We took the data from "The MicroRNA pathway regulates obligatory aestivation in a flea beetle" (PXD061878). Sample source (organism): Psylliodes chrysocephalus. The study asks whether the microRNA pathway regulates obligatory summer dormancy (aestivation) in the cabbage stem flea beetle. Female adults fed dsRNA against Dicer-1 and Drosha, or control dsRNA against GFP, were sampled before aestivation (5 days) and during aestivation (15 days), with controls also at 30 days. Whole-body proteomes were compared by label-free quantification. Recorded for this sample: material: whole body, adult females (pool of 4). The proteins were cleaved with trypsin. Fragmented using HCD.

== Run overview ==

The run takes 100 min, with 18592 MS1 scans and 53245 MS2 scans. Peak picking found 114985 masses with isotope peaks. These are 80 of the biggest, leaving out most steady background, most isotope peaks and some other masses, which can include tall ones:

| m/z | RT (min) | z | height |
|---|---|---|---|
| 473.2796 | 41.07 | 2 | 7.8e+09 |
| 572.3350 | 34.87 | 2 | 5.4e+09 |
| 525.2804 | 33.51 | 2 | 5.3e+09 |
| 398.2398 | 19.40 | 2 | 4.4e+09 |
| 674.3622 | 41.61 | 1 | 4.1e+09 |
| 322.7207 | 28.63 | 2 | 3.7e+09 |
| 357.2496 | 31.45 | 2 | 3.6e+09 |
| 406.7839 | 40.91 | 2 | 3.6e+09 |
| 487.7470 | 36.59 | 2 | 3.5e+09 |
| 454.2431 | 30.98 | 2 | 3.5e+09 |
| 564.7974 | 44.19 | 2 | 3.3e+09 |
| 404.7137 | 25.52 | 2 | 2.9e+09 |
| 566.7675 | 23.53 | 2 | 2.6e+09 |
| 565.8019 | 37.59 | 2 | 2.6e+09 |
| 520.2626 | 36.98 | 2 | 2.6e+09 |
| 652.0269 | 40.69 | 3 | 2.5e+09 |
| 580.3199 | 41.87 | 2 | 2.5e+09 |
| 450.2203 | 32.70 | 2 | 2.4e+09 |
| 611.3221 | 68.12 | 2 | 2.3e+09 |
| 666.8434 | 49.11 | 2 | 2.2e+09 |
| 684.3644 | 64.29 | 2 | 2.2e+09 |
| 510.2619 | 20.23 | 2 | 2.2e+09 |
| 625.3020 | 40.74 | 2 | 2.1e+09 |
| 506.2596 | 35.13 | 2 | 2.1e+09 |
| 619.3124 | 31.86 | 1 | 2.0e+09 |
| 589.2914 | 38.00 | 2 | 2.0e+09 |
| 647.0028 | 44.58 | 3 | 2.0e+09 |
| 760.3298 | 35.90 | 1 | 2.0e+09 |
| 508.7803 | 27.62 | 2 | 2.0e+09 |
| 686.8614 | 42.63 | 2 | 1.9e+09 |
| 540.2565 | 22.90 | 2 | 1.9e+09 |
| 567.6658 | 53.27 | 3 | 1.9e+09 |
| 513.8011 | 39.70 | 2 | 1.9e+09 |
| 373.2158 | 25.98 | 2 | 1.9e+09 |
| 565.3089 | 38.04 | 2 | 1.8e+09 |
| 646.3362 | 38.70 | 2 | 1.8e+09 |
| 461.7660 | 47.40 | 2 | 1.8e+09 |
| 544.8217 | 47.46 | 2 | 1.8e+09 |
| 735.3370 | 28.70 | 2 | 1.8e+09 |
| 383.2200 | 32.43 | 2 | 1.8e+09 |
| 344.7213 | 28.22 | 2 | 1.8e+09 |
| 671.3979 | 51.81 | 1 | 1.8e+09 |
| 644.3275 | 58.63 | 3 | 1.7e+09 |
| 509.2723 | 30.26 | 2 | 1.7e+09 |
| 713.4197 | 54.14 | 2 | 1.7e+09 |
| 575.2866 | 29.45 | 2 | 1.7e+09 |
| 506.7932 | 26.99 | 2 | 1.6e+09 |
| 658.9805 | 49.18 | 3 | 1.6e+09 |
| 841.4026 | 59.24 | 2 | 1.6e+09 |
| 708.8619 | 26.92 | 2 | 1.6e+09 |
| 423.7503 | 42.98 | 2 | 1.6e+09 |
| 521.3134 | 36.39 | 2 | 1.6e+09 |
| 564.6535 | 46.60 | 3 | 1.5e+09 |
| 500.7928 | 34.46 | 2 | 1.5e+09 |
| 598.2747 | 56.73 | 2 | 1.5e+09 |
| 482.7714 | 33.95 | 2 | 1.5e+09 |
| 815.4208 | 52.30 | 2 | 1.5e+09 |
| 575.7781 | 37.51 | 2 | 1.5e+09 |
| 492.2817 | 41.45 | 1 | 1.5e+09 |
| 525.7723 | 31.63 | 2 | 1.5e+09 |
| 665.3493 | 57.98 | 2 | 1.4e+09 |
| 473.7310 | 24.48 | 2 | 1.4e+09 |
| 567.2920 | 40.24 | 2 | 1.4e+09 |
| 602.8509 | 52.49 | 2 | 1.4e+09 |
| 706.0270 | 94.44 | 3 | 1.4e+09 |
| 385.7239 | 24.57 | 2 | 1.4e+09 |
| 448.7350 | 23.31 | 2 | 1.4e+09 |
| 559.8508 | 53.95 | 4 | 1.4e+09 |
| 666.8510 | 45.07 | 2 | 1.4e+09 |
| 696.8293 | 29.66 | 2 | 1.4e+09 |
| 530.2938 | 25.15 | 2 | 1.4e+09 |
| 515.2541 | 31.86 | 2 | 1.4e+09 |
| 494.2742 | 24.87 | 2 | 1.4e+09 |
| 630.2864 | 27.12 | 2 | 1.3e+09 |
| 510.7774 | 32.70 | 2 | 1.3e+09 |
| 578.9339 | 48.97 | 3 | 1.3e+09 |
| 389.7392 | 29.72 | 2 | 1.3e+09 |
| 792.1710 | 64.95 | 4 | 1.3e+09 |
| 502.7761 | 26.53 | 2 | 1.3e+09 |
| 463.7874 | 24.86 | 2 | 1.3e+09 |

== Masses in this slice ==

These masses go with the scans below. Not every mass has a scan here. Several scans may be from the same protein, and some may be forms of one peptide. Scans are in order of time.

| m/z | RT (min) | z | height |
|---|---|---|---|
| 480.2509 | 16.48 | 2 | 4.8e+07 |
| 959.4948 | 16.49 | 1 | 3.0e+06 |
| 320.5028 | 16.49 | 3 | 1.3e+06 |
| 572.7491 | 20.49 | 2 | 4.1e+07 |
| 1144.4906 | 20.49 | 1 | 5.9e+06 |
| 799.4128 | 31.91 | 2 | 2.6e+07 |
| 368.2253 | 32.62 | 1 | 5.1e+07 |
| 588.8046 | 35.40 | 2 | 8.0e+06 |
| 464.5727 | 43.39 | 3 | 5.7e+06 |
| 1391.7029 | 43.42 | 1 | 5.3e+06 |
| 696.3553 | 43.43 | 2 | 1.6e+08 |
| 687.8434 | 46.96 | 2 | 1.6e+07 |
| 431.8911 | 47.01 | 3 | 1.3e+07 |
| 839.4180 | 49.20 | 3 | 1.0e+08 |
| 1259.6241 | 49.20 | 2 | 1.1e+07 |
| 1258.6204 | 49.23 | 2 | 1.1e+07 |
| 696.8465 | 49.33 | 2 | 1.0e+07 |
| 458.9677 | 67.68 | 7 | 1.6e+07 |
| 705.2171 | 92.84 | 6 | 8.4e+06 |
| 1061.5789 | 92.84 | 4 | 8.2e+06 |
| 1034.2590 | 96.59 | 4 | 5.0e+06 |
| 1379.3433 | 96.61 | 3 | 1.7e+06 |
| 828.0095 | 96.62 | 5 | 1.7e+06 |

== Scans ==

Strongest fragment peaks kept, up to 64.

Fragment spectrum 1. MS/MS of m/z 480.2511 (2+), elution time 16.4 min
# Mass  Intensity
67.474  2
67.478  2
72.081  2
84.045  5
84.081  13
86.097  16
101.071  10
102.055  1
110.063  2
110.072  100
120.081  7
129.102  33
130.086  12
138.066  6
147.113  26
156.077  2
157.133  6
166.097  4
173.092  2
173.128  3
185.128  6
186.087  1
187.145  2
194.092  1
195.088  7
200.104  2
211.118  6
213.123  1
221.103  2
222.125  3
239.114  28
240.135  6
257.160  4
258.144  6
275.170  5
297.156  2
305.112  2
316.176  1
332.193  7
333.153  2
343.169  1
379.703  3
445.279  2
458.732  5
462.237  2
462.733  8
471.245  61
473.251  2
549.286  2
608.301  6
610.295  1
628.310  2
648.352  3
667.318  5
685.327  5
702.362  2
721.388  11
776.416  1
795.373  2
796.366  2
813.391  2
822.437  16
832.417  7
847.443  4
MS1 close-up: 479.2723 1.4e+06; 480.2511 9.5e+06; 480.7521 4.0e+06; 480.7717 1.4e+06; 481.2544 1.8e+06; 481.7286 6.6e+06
Suggested sequence: HTIEFGQK
Estimated probability: 0.99
Source protein: Uncharacterized protein (PSYICH_LOCUS665, A0A9P0CKB1)
Fragment annotation: 84.05 Imm-E-H2O, 84.08 Imm-K-NH3, 86.10 Imm-L/I, 101.07 Imm-Q, 102.06 Imm-E, 110.07 Imm-H, 120.08 Imm-F, 129.10 y1-H2O, 130.09 y1-NH3, 147.11 y1, 186.09 internal GQ, 211.12 a2, 221.10 b2-H2O, 239.11 b2, 240.14 y4++, 257.16 y2-H2O, 258.14 y2-NH3, 275.17 y2, 332.19 y3, 333.15 internal FGQ, 343.17 b6++, 462.24 y4-NH3, 471.25 prec-H2O++, 608.30 y5, 610.30 b5-H2O, 628.31 b5, 667.32 b6-H2O, 685.33 b6, 721.39 y6, 795.37 b7-H2O, 796.37 b7-NH3, 813.39 b7, 822.44 y7

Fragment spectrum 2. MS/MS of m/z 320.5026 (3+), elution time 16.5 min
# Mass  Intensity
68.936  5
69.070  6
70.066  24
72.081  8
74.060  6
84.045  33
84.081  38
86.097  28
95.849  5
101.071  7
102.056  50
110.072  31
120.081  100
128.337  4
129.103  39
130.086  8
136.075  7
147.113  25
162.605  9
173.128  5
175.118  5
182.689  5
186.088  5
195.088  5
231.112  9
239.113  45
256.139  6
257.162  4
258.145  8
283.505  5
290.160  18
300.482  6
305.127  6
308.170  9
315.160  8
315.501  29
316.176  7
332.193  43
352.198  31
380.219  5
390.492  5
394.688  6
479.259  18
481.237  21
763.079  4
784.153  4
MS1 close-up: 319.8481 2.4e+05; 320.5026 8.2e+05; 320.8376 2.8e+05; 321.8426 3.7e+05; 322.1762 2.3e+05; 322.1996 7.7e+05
Same neutral mass as scan 1, in a different charge state and at about the same time. The peaks in common include scan 1's b2, y1 and y3.
Suggested sequence: HTIEFGQK
Estimated probability: 0.98
Source protein: Uncharacterized protein (PSYICH_LOCUS665, A0A9P0CKB1)
Fragment annotation: 74.06 y1++, 84.05 Imm-E-H2O, 84.08 Imm-K-NH3, 86.10 Imm-L/I, 101.07 Imm-Q, 102.06 Imm-E, 110.07 Imm-H, 120.08 Imm-F, 129.10 y1-H2O, 130.09 y1-NH3, 147.11 y1, 186.09 internal GQ, 239.11 b2, 257.16 y2-H2O, 258.15 y2-NH3, 332.19 y3, 352.20 b3, 479.26 y4, 481.24 b4

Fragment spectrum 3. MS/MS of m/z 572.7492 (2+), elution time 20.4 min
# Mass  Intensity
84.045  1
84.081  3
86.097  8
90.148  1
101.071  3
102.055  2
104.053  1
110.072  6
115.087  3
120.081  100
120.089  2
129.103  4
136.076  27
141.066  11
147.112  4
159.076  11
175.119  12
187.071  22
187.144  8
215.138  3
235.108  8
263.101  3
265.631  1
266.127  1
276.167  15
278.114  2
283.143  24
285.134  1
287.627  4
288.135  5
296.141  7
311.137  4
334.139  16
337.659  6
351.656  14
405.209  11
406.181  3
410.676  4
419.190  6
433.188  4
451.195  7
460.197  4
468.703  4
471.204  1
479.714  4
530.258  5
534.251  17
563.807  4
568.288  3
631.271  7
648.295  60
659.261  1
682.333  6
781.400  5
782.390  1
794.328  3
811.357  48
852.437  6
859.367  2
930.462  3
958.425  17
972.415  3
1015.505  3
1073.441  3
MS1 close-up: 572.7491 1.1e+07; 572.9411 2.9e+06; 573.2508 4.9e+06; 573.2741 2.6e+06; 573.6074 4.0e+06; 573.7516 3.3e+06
Suggested sequence: ADFYNEETR
Estimated probability: 0.99
Source protein: Uncharacterized protein (PSYICH_LOCUS665, A0A9P0CKB1)
Fragment annotation: 84.05 Imm-E-H2O, 102.06 Imm-E, 120.08 Imm-F, 136.08 Imm-Y, 159.08 a2, 175.12 y1, 187.07 b2, 235.11 internal DF-CO, 263.10 internal DF, 276.17 y2, 278.11 internal YN, 283.14 internal FY-CO, 311.14 internal FY, 334.14 b3, 405.21 y3, 406.18 y6++, 471.20 y7-NH3++, 479.71 y7++, 534.25 y4, 631.27 y5-NH3, 648.30 y5, 794.33 y6-NH3, 811.36 y6, 958.43 y7

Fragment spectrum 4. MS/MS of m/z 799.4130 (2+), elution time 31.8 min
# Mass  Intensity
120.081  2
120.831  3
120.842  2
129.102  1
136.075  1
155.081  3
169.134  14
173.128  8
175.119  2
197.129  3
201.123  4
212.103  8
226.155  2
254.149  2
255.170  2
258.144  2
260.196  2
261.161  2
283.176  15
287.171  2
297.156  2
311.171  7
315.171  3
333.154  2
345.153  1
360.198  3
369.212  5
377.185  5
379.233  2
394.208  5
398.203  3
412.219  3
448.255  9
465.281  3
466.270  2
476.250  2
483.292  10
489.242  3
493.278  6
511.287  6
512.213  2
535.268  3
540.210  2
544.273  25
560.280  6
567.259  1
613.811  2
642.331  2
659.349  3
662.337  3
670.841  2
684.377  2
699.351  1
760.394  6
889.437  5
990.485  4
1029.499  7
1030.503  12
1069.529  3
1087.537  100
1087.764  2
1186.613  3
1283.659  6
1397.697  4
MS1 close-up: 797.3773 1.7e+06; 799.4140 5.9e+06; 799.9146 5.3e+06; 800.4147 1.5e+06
Suggested sequence: SLGGPVPTETVAENAR
Estimated probability: 0.99
Source protein: Uncharacterized protein (PSYICH_LOCUS665, A0A9P0CKB1)
Fragment annotation: 155.08 internal GP, 169.13 internal PV-CO, 173.13 a2, 175.12 y1, 197.13 internal PV, 201.12 b2, 212.10 internal GGP, 254.15 internal GPV, 258.14 b3, 287.17 a4, 297.16 b4-H2O, 311.17 internal GGPV, 315.17 b4, 360.20 y3, 394.21 b5-H2O, 412.22 b5, 483.29 a6, 489.24 y4, 493.28 b6-H2O, 511.29 b6, 535.27 y10-H2O++, 544.27 y10++, 560.28 y5, 642.33 y12++, 659.35 y6, 662.34 y13-NH3++, 670.84 y13++, 699.35 y14++, 760.39 y7, 889.44 y8, 990.49 y9, 1069.53 y10-H2O, 1087.54 y10, 1186.61 y11, 1283.66 y12, 1397.70 y14

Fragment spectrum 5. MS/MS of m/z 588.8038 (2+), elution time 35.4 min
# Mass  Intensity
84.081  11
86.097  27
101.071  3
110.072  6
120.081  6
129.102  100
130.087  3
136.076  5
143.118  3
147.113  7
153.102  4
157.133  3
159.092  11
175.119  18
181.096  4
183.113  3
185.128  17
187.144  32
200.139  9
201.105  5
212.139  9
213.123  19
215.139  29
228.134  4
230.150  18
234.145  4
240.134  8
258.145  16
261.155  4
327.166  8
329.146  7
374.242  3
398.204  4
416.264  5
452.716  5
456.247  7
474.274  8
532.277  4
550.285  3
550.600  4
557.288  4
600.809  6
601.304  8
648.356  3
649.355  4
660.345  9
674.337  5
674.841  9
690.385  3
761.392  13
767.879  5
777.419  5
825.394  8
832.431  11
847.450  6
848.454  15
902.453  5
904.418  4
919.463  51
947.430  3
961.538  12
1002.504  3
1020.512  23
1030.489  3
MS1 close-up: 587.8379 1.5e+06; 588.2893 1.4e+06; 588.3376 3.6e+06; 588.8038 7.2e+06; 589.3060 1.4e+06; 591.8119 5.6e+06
Suggested sequence: (+57.02)-VTSATWALDR
Estimated probability: 0.80
Source protein: Uncharacterized protein (PSYICH_LOCUS665, A0A9P0CKB1), if the peptide is right
Fragment annotation: 86.10 Imm-L/I, 129.10 a1, 157.13 internal AL-CO, 159.09 Imm-W, 175.12 y1, 185.13 internal AL, 230.15 a2, 240.13 b2-H2O, 258.15 b2, 327.17 b3-H2O, 398.20 b4-H2O, 660.35 y5, 761.39 y6, 832.43 y7, 919.46 y8, 1020.51 y9

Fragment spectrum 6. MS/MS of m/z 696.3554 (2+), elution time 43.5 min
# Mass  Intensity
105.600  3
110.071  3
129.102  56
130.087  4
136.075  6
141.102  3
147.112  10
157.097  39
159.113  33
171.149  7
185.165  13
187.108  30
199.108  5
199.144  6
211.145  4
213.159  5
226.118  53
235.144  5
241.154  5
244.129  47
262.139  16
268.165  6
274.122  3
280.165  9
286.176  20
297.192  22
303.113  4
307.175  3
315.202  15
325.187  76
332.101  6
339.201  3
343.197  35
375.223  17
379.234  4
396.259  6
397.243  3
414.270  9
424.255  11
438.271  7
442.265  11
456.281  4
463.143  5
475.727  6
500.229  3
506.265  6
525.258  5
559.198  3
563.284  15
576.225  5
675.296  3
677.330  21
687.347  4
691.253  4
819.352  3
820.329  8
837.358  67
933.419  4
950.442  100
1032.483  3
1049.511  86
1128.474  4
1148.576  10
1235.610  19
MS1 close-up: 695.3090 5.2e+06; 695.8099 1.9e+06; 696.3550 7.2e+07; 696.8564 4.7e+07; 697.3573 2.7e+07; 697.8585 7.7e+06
Suggested sequence: GVSVVIC(+57.02)NGMLDK
Estimated probability: 0.99
Source protein: Uncharacterized protein (PSYICH_LOCUS665, A0A9P0CKB1)
Fragment annotation: 129.10 a2, 130.09 y1-NH3, 147.11 y1, 157.10 b2, 159.11 internal VS-CO, 171.15 internal VV-CO, 185.17 internal VI-CO, 187.11 internal VS, 199.14 internal VV, 213.16 internal VI, 226.12 b3-H2O, 244.13 b3, 262.14 y2, 268.17 internal VSV-H2O, 274.12 internal IC(+57.02), 286.18 internal VSV, 303.11 internal NGM, 315.20 a4, 325.19 b4-H2O, 332.10 internal C(+57.02)NG, 343.20 b4, 375.22 y3, 414.27 a5, 424.26 b5-H2O, 442.27 b5, 463.14 internal C(+57.02)NGM, 475.73 y8++, 506.27 y4, 525.26 y9++, 563.28 y5, 677.33 y6, 687.35 prec-H2O++, 819.35 y7-H2O, 820.33 y7-NH3, 837.36 y7, 933.42 y8-NH3, 950.44 y8, 1032.48 y9-NH3, 1049.51 y9, 1148.58 y10, 1235.61 y11

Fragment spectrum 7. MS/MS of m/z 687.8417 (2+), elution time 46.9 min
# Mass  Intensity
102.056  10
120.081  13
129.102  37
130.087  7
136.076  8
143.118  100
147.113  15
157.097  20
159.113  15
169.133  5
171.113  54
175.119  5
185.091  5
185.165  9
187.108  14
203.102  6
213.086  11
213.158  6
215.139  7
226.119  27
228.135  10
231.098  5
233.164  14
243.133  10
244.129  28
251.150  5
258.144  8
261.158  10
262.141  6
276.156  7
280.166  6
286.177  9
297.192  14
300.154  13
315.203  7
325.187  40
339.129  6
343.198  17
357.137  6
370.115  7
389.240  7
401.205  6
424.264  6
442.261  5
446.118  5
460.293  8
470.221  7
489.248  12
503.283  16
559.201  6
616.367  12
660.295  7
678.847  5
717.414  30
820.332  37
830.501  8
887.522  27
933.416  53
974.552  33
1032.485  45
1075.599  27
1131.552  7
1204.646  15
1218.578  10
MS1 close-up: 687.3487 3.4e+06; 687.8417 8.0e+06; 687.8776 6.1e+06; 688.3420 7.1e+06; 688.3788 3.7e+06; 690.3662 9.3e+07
Relative to scan 6, this peptide measures about 17.03 Da lighter. Shared peaks include scan 6's b2, b3, b4, b5, y1 and y2. Moved by the same mass: scan 6's y6 to 660.30, y7 to 820.33, y8 to 933.42, y9 to 1032.49, y10 to 1131.55.
Suggested sequence: GVSVVIC(+57.02)N(-17.03)GMLDK
Estimated probability: 0.70
Source protein: Uncharacterized protein (PSYICH_LOCUS665, A0A9P0CKB1), if the peptide is right
Fragment annotation: 129.10 a2, 130.09 y1-NH3, 147.11 y1, 157.10 b2, 226.12 b3-H2O, 244.13 b3, 262.14 y2, 286.18 internal VSV, 315.20 a4, 325.19 b4-H2O, 343.20 b4, 442.26 b5, 446.12 internal C(+57.02)N(-17.03)GM, 660.30 y6, 820.33 y7, 933.42 y8, 1032.49 y9, 1131.55 y10, 1218.58 y11

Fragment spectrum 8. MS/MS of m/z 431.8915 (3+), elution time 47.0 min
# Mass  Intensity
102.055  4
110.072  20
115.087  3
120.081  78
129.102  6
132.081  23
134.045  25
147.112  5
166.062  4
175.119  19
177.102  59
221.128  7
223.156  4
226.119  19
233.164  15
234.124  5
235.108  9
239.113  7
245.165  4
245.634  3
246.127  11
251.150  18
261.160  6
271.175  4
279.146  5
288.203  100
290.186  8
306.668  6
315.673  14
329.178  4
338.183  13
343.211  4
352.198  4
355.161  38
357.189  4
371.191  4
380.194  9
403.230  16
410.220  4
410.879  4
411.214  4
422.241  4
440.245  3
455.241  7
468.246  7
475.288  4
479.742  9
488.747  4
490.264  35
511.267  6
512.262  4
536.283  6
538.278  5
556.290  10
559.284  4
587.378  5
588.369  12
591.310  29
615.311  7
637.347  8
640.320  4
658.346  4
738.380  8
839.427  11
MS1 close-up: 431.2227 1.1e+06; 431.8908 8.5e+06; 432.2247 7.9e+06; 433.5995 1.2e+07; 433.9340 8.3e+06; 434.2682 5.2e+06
Suggested sequence: (+57.02)-FLHTFTSDLR
Estimated probability: 0.55
Other possibilities: FLH(+57.02)TFTSDLR (confidence 0.15)
The fragments leave the site open.
Source protein: Uncharacterized protein (PSYICH_LOCUS665, A0A9P0CKB1), if the peptide is right
Fragment annotation, assuming the first: 110.07 Imm-H, 120.08 Imm-F, 175.12 y1, 177.10 a1, 223.16 internal LH-CO, 239.11 internal HT, 245.63 y4++, 251.15 internal LH, 271.18 y2-NH3, 288.20 y2, 290.19 a2, 352.20 internal LHT, 403.23 y3, 411.21 y7-H2O++, 455.24 b3, 479.74 y8-H2O++, 488.75 y8++, 490.26 y4, 536.28 y9-H2O++, 538.28 b4-H2O, 556.29 b4, 591.31 y5, 738.38 y6, 839.43 y7

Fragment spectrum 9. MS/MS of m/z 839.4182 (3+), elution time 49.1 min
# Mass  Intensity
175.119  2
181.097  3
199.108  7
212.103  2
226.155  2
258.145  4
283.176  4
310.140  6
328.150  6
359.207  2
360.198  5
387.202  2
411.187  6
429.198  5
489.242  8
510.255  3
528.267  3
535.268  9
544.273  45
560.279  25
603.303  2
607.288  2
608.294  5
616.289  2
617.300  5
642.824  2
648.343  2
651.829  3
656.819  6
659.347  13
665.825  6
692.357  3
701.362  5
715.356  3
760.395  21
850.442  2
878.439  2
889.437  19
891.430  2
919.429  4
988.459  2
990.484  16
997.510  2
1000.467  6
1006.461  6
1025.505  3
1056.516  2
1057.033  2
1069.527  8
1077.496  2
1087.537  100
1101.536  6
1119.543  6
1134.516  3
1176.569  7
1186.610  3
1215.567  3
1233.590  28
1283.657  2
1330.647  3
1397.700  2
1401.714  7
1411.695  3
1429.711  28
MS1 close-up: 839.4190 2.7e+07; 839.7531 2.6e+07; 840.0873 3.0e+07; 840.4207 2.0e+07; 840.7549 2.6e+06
Relative to scan 4, this peptide measures about 918.42 Da heavier. Recurring here: scan 4's y7, y8, y9, y10, y10++, y11, y12 and y14. Shifted by that mass: that scan's b2 to 1119.54 (b10 here), b3 to 1176.57 (b11 here), b4 to 1233.59 (b12 here), b5 to 1330.65 (b13 here), b6 to 1429.71 (b14 here).
Suggested sequence: VGTFFTEHSLGGPVPTETVAENAR
Estimated probability: 0.99
Source protein: Uncharacterized protein (PSYICH_LOCUS665, A0A9P0CKB1)
Fragment annotation: 175.12 y1, 181.10 internal PT-H2O, 199.11 internal PT, 212.10 internal GGP, 258.15 b3, 310.14 internal PTE-H2O, 328.15 internal PTE, 360.20 y3, 387.20 b4-H2O, 429.20 internal PTET, 489.24 y4, 528.27 internal PTETV, 535.27 y10-H2O++, 544.27 y10++, 560.28 y5, 608.29 b12-H2O++, 617.30 b12++, 656.82 b13-H2O++, 659.35 y6, 665.83 b13++, 715.36 b14++, 760.40 y7, 889.44 y8, 891.43 a8, 919.43 b8, 988.46 b9-H2O, 990.48 y9, 1006.46 b9, 1056.52 y20++, 1069.53 y10-H2O, 1087.54 y10, 1101.54 b10-H2O, 1119.54 b10, 1176.57 b11, 1186.61 y11, 1233.59 b12, 1283.66 y12, 1330.65 b13, 1397.70 y14, 1401.71 a14, 1411.70 b14-H2O, 1429.71 b14

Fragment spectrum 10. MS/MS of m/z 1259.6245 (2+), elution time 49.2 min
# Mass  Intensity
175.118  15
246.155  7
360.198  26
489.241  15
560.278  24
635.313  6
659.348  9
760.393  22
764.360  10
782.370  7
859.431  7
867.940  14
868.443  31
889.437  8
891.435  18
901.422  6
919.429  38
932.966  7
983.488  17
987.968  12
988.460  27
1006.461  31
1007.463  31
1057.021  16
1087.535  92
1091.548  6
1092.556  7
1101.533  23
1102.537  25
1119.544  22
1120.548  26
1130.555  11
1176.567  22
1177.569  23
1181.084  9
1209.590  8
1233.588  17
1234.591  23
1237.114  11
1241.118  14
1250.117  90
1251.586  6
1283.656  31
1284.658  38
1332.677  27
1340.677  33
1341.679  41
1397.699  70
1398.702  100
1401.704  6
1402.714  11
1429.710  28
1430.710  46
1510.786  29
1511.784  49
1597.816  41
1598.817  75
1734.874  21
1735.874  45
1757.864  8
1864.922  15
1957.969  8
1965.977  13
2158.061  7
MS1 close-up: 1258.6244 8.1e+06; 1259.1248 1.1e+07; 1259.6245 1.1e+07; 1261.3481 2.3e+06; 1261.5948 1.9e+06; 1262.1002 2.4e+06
Suggested sequence: VGTFFTEHSLGGPVPTETVAENAR with an M+2 precursor
Estimated probability: 0.99
Source protein: Uncharacterized protein (PSYICH_LOCUS665, A0A9P0CKB1)
Fragment annotation: 175.12 y1, 246.16 y2, 360.20 y3, 489.24 y4, 560.28 y5, 635.31 b6-H2O, 659.35 y6, 760.39 y7, 764.36 b7-H2O, 782.37 b7, 859.43 y17-NH3++, 867.94 y17++, 868.44 y17++ M+1, 889.44 y8, 891.44 a8, 901.42 b8-H2O, 919.43 b8, 988.46 b9-H2O, 1006.46 b9, 1007.46 b9 M+1, 1087.54 y10, 1091.55 a10, 1092.56 a10 M+1, 1101.53 b10-H2O, 1102.54 b10-H2O M+1, 1119.54 b10, 1120.55 b10 M+1, 1176.57 b11, 1177.57 b11 M+1, 1233.59 b12, 1234.59 b12 M+1, 1250.12 prec-NH3++, 1283.66 y12, 1284.66 y12 M+1, 1340.68 y13, 1341.68 y13 M+1, 1397.70 y14, 1398.70 y14 M+1, 1401.70 a14, 1402.71 a14 M+1, 1429.71 b14, 1430.71 b14 M+1, 1510.79 y15, 1511.78 y15 M+1, 1597.82 y16, 1598.82 y16 M+1, 1734.87 y17, 1735.87 y17 M+1

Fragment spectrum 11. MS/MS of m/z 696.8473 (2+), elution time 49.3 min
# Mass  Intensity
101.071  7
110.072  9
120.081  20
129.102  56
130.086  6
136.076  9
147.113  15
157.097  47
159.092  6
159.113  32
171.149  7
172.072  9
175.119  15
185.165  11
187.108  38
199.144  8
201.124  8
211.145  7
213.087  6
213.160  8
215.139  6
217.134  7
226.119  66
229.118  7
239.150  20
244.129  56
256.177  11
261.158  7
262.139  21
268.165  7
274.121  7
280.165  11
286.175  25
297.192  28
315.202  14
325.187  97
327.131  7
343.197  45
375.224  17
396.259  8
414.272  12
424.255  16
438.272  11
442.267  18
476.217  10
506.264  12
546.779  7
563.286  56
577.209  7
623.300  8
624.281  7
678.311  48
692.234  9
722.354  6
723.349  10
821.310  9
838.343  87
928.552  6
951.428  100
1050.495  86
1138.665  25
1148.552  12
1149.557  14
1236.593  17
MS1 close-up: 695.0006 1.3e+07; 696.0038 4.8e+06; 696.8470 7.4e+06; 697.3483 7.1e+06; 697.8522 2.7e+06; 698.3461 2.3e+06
Relative to scan 6, the neutral mass is about 0.98 Da heavier. The peaks in common include that scan's b3, b4, b5, y1, y2, y3, y4 and y5. Shifted by that mass, divided by the ion's charge: scan 6's y6 to 678.31, y7 to 838.34, y8 to 951.43, y8++ to 476.22, y9 to 1050.50.
Suggested sequence: GVSVVIC(+57.02)N(+0.98)GMLDK
Estimated probability: 0.99
Source protein: Uncharacterized protein (PSYICH_LOCUS665, A0A9P0CKB1)
Fragment annotation: 129.10 a2, 130.09 y1-NH3, 147.11 y1, 157.10 b2, 159.11 internal VS-CO, 171.15 internal VV-CO, 185.17 internal VI-CO, 187.11 internal VS, 199.14 internal VV, 201.12 internal LD-CO, 213.16 internal VI, 226.12 b3-H2O, 229.12 internal LD, 244.13 b3, 262.14 y2, 268.17 internal VSV-H2O, 274.12 internal IC(+57.02), 286.18 internal VSV, 315.20 a4, 325.19 b4-H2O, 343.20 b4, 375.22 y3, 414.27 a5, 424.26 b5-H2O, 442.27 b5, 476.22 y8++, 506.26 y4, 563.29 y5, 678.31 y6, 821.31 y7-NH3, 838.34 y7, 951.43 y8, 1050.50 y9, 1149.56 y10, 1236.59 y11

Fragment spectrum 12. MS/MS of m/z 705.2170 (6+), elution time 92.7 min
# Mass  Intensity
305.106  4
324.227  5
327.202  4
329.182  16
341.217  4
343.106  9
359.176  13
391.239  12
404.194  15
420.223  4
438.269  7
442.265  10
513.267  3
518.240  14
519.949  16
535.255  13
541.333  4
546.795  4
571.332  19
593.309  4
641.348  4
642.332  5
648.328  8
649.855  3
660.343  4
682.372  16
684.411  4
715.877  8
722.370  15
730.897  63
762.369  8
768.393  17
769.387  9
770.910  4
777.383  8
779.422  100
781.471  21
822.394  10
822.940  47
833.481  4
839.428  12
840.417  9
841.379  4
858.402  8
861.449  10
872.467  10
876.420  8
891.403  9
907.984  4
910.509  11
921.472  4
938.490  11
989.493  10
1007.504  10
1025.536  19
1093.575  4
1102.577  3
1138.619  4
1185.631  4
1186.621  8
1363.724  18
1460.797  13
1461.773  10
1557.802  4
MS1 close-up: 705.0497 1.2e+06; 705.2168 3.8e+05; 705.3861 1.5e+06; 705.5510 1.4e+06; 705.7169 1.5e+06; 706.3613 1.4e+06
Suggested sequence: NLMSTLSELITLNIVPIINTNDAVSPPPQIDEPIGGRPGK with an M+2 precursor
Estimated probability: 0.85
Source protein: Uncharacterized protein (PSYICH_LOCUS665, A0A9P0CKB1)
Fragment annotation: 324.23 internal PII, 327.20 internal NIV, 329.18 internal TLN, 341.22 internal LNI, 359.18 b3, 391.24 y8++, 420.22 internal PPPQ, 438.27 internal PIIN, 442.27 internal ITLN, 513.27 y10++, 519.95 y15+++, 571.33 y6, 642.33 b6-H2O, 660.34 b6, 682.37 y13++, 684.41 y7, 722.37 y14-NH3++, 730.90 y14++, 770.91 y15-NH3++, 779.42 y15++, 781.47 y8, 822.94 y16++, 858.40 b8-H2O, 861.45 y25+++, 872.47 y17++, 876.42 b8, 907.98 y18++, 910.51 y9, 989.49 b9, 1025.54 y10, 1102.58 b10, 1138.62 y11, 1185.63 b11-H2O, 1186.62 y23++, 1363.72 y13, 1460.80 y14

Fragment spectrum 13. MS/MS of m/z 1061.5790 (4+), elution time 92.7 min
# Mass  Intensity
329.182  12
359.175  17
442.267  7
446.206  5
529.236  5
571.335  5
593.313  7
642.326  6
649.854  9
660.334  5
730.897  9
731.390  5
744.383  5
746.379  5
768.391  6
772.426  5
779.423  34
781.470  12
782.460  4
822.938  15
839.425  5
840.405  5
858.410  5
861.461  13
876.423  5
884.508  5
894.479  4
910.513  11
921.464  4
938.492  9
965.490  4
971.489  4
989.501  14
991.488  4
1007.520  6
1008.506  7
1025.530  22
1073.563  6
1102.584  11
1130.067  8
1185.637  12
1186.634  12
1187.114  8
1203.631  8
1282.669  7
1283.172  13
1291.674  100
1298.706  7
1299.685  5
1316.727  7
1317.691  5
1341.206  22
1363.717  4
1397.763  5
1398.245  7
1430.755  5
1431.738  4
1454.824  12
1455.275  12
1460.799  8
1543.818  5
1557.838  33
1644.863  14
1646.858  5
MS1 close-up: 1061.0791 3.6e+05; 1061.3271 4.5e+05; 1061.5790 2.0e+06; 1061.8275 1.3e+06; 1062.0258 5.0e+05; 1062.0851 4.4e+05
Suggested sequence: NLMSTLSELITLNIVP(+15.99)IINTNDAVSPPPQIDEPIGGRPGK with an M+3 precursor
Estimated probability: 0.90
Source protein: Uncharacterized protein (PSYICH_LOCUS665, A0A9P0CKB1)
Fragment annotation: 329.18 internal TLN, 359.18 b3, 442.27 internal ITLN, 446.21 b4, 529.24 b5-H2O, 571.34 y6, 642.33 b6-H2O, 660.33 b6, 730.90 y14++, 779.42 y15++, 781.47 y8, 822.94 y16++, 858.41 b8-H2O, 876.42 b8, 910.51 y9, 965.49 y19++, 971.49 b9-H2O, 989.50 b9, 1007.52 y10-H2O, 1008.51 y10-NH3, 1025.53 y10, 1102.58 b10, 1130.07 y22++, 1185.64 b11-H2O, 1186.63 y23++, 1203.63 b11, 1298.71 b12-H2O, 1299.69 y25++, 1316.73 b12, 1363.72 y13, 1430.76 b13, 1460.80 y14, 1543.82 b14, 1557.84 y15, 1644.86 y16

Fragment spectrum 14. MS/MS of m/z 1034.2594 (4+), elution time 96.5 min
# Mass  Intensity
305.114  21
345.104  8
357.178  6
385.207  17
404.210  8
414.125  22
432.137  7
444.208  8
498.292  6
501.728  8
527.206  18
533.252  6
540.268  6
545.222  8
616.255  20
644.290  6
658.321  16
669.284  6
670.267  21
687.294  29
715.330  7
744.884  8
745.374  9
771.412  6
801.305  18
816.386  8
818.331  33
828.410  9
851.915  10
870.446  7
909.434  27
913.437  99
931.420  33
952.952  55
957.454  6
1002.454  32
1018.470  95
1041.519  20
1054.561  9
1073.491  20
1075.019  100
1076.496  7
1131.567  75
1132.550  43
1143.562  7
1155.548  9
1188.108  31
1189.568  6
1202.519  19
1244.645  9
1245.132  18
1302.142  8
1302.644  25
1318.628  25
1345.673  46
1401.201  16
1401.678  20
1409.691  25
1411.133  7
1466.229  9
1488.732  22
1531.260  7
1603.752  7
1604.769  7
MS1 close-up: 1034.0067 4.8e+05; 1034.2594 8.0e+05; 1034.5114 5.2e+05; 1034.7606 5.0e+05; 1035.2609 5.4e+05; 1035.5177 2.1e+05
Suggested sequence: DNDSLAAMLAAEIQSDLLILMSDVDGIYNKPPWEEGAK with an M+1 precursor
Estimated probability: 0.99
Source protein: Uncharacterized protein (PSYICH_LOCUS665, A0A9P0CKB1)
Fragment annotation: 345.10 b3, 385.21 internal LAAE, 404.21 y4, 414.13 b4-H2O, 432.14 b4, 444.21 internal IQSD, 527.21 b5-H2O, 533.25 y5, 545.22 b5, 616.26 b6, 669.28 b7-H2O, 670.27 b7-NH3, 687.29 b7, 744.88 y13++, 801.31 b8-NH3, 816.39 y7, 818.33 b8, 851.92 y15++, 909.43 y16++, 913.44 y8, 931.42 b9, 952.95 y17++, 1002.45 b10, 1018.47 y18++, 1041.52 y9, 1073.49 b11, 1075.02 y19++, 1131.57 y20++, 1188.11 y21++, 1202.52 b12, 1244.65 y22++, 1302.14 y23++, 1302.64 y23++ M+1, 1318.63 y11, 1345.67 y24++, 1401.20 y25-NH3++, 1409.69 y25++, 1466.23 y26++, 1488.73 y13, 1603.75 y14, 1604.77 y14 M+1

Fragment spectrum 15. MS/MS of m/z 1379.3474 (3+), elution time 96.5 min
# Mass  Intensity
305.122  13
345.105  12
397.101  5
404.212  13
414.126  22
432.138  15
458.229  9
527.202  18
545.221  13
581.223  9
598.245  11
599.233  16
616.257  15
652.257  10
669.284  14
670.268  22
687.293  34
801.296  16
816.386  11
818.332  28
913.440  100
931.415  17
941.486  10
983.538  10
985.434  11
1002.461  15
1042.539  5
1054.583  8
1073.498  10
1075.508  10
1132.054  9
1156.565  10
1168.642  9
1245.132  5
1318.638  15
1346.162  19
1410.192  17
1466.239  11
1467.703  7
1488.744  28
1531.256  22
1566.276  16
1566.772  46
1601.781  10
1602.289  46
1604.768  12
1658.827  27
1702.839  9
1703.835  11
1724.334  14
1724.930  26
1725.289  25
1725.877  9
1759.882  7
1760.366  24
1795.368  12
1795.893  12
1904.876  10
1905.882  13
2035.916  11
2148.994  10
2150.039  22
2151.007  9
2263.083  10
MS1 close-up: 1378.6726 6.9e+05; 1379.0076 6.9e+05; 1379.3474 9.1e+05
Suggested sequence: DNDSLAAMLAAEIQSDLLILMSDVDGIYN(+0.98)KPPWEEGAK with an M+2 precursor
Estimated probability: 0.90
Source protein: Uncharacterized protein (PSYICH_LOCUS665, A0A9P0CKB1)
Fragment annotation: 345.11 b3, 404.21 y4, 414.13 b4-H2O, 432.14 b4, 527.20 b5-H2O, 545.22 b5, 598.25 b6-H2O, 599.23 b6-NH3, 616.26 b6, 669.28 b7-H2O, 670.27 b7-NH3, 687.29 b7, 801.30 b8-NH3, 816.39 y7, 818.33 b8, 913.44 y8, 931.42 b9, 985.43 b10-NH3, 1002.46 b10, 1073.50 b11, 1075.51 y19++, 1132.05 y20++, 1156.57 y10, 1245.13 y22++, 1346.16 y24++, 1410.19 y25++, 1531.26 y27++, 1566.77 y28++, 1602.29 y29++, 1604.77 y14, 1658.83 y30++, 1703.84 y15, 1724.33 y31++, 1759.88 y32++, 1795.37 y33++, 1905.88 y17, 2150.04 y19, 2263.08 y20

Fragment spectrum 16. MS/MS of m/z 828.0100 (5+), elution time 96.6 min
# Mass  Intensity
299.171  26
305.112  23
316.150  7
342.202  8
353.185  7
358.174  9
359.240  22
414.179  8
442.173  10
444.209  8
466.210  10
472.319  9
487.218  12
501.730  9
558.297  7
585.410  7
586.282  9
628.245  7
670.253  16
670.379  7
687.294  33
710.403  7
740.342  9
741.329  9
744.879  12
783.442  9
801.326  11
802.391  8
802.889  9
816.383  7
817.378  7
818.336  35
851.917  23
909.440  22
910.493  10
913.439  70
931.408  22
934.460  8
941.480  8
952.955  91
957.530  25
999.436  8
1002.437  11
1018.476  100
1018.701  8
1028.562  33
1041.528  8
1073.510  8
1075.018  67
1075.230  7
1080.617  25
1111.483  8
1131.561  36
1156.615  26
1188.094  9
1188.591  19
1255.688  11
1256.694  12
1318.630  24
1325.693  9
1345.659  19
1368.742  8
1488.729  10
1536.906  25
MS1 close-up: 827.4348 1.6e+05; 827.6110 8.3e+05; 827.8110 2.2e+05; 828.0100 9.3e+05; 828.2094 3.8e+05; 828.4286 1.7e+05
Suggested sequence: DNDSLAAMLAAEIQSDLLILMSDVDGIYNKPPWEEGAK with an M+3 precursor
Estimated probability: 0.98
Source protein: Uncharacterized protein (PSYICH_LOCUS665, A0A9P0CKB1)
Fragment annotation: 316.15 internal DSL, 342.20 internal DLL, 444.21 internal IQSD, 687.29 b7, 744.88 y13++, 802.39 y14++, 802.89 y14++ M+1, 816.38 y7, 818.34 b8, 851.92 y15++, 909.44 y16++, 913.44 y8, 931.41 b9, 952.96 y17++, 1002.44 b10, 1018.48 y18++, 1041.53 y9, 1073.51 b11, 1075.02 y19++, 1131.56 y20++, 1188.09 y21++, 1188.59 y21++ M+1, 1318.63 y11, 1345.66 y24++, 1488.73 y13

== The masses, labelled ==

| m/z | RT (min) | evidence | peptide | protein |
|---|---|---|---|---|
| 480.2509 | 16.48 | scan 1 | HTIEFGQK | Uncharacterized protein (A0A9P0CKB1) |
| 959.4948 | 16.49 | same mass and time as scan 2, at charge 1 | HTIEFGQK | Uncharacterized protein (A0A9P0CKB1) |
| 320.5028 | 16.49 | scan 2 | HTIEFGQK | Uncharacterized protein (A0A9P0CKB1) |
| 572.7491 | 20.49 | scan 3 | ADFYNEETR | Uncharacterized protein (A0A9P0CKB1) |
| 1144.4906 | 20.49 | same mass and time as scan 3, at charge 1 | ADFYNEETR | Uncharacterized protein (A0A9P0CKB1) |
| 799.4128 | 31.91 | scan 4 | SLGGPVPTETVAENAR | Uncharacterized protein (A0A9P0CKB1) |
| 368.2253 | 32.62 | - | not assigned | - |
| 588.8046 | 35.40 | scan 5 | (+57.02)-VTSATWALDR (uncertain) | Uncharacterized protein (A0A9P0CKB1), if the peptide is right |
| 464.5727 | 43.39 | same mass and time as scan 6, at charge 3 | GVSVVIC(+57.02)NGMLDK | Uncharacterized protein (A0A9P0CKB1) |
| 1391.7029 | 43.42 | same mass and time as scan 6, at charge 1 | GVSVVIC(+57.02)NGMLDK | Uncharacterized protein (A0A9P0CKB1) |
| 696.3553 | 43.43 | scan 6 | GVSVVIC(+57.02)NGMLDK | Uncharacterized protein (A0A9P0CKB1) |
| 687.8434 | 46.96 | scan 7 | GVSVVIC(+57.02)N(-17.03)GMLDK (uncertain) | Uncharacterized protein (A0A9P0CKB1), if the peptide is right |
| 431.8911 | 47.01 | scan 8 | (+57.02)-FLHTFTSDLR (uncertain) | Uncharacterized protein (A0A9P0CKB1), if the peptide is right |
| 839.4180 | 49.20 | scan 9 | VGTFFTEHSLGGPVPTETVAENAR | Uncharacterized protein (A0A9P0CKB1) |
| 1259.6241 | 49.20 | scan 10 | VGTFFTEHSLGGPVPTETVAENAR with an M+2 precursor | Uncharacterized protein (A0A9P0CKB1) |
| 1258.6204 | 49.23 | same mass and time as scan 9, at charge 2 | VGTFFTEHSLGGPVPTETVAENAR | Uncharacterized protein (A0A9P0CKB1) |
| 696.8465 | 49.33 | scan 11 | GVSVVIC(+57.02)N(+0.98)GMLDK | Uncharacterized protein (A0A9P0CKB1) |
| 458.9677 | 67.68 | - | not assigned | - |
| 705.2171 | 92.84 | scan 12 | NLMSTLSELITLNIVPIINTNDAVSPPPQIDEPIGGRPGK with an M+2 precursor | Uncharacterized protein (A0A9P0CKB1) |
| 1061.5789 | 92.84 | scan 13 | NLMSTLSELITLNIVP(+15.99)IINTNDAVSPPPQIDEPIGGRPGK with an M+3 precursor | Uncharacterized protein (A0A9P0CKB1) |
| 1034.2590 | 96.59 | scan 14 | DNDSLAAMLAAEIQSDLLILMSDVDGIYNKPPWEEGAK with an M+1 precursor | Uncharacterized protein (A0A9P0CKB1) |
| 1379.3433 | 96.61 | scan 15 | DNDSLAAMLAAEIQSDLLILMSDVDGIYN(+0.98)KPPWEEGAK with an M+2 precursor | Uncharacterized protein (A0A9P0CKB1) |
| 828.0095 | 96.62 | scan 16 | DNDSLAAMLAAEIQSDLLILMSDVDGIYNKPPWEEGAK with an M+3 precursor | Uncharacterized protein (A0A9P0CKB1) |

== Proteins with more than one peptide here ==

- Scans 1, 2, 3, 4, 6, 9, 10, 11, 12, 13, 14, 15 and 16: 7 peptides of Uncharacterized protein (PSYICH_LOCUS665, A0A9P0CKB1). These scans cover residues 184-192, 194-233, 240-277, 288-295, 317-329 and 340-363 of its 661 residues. Scans 5, 7 and 8 may belong here too.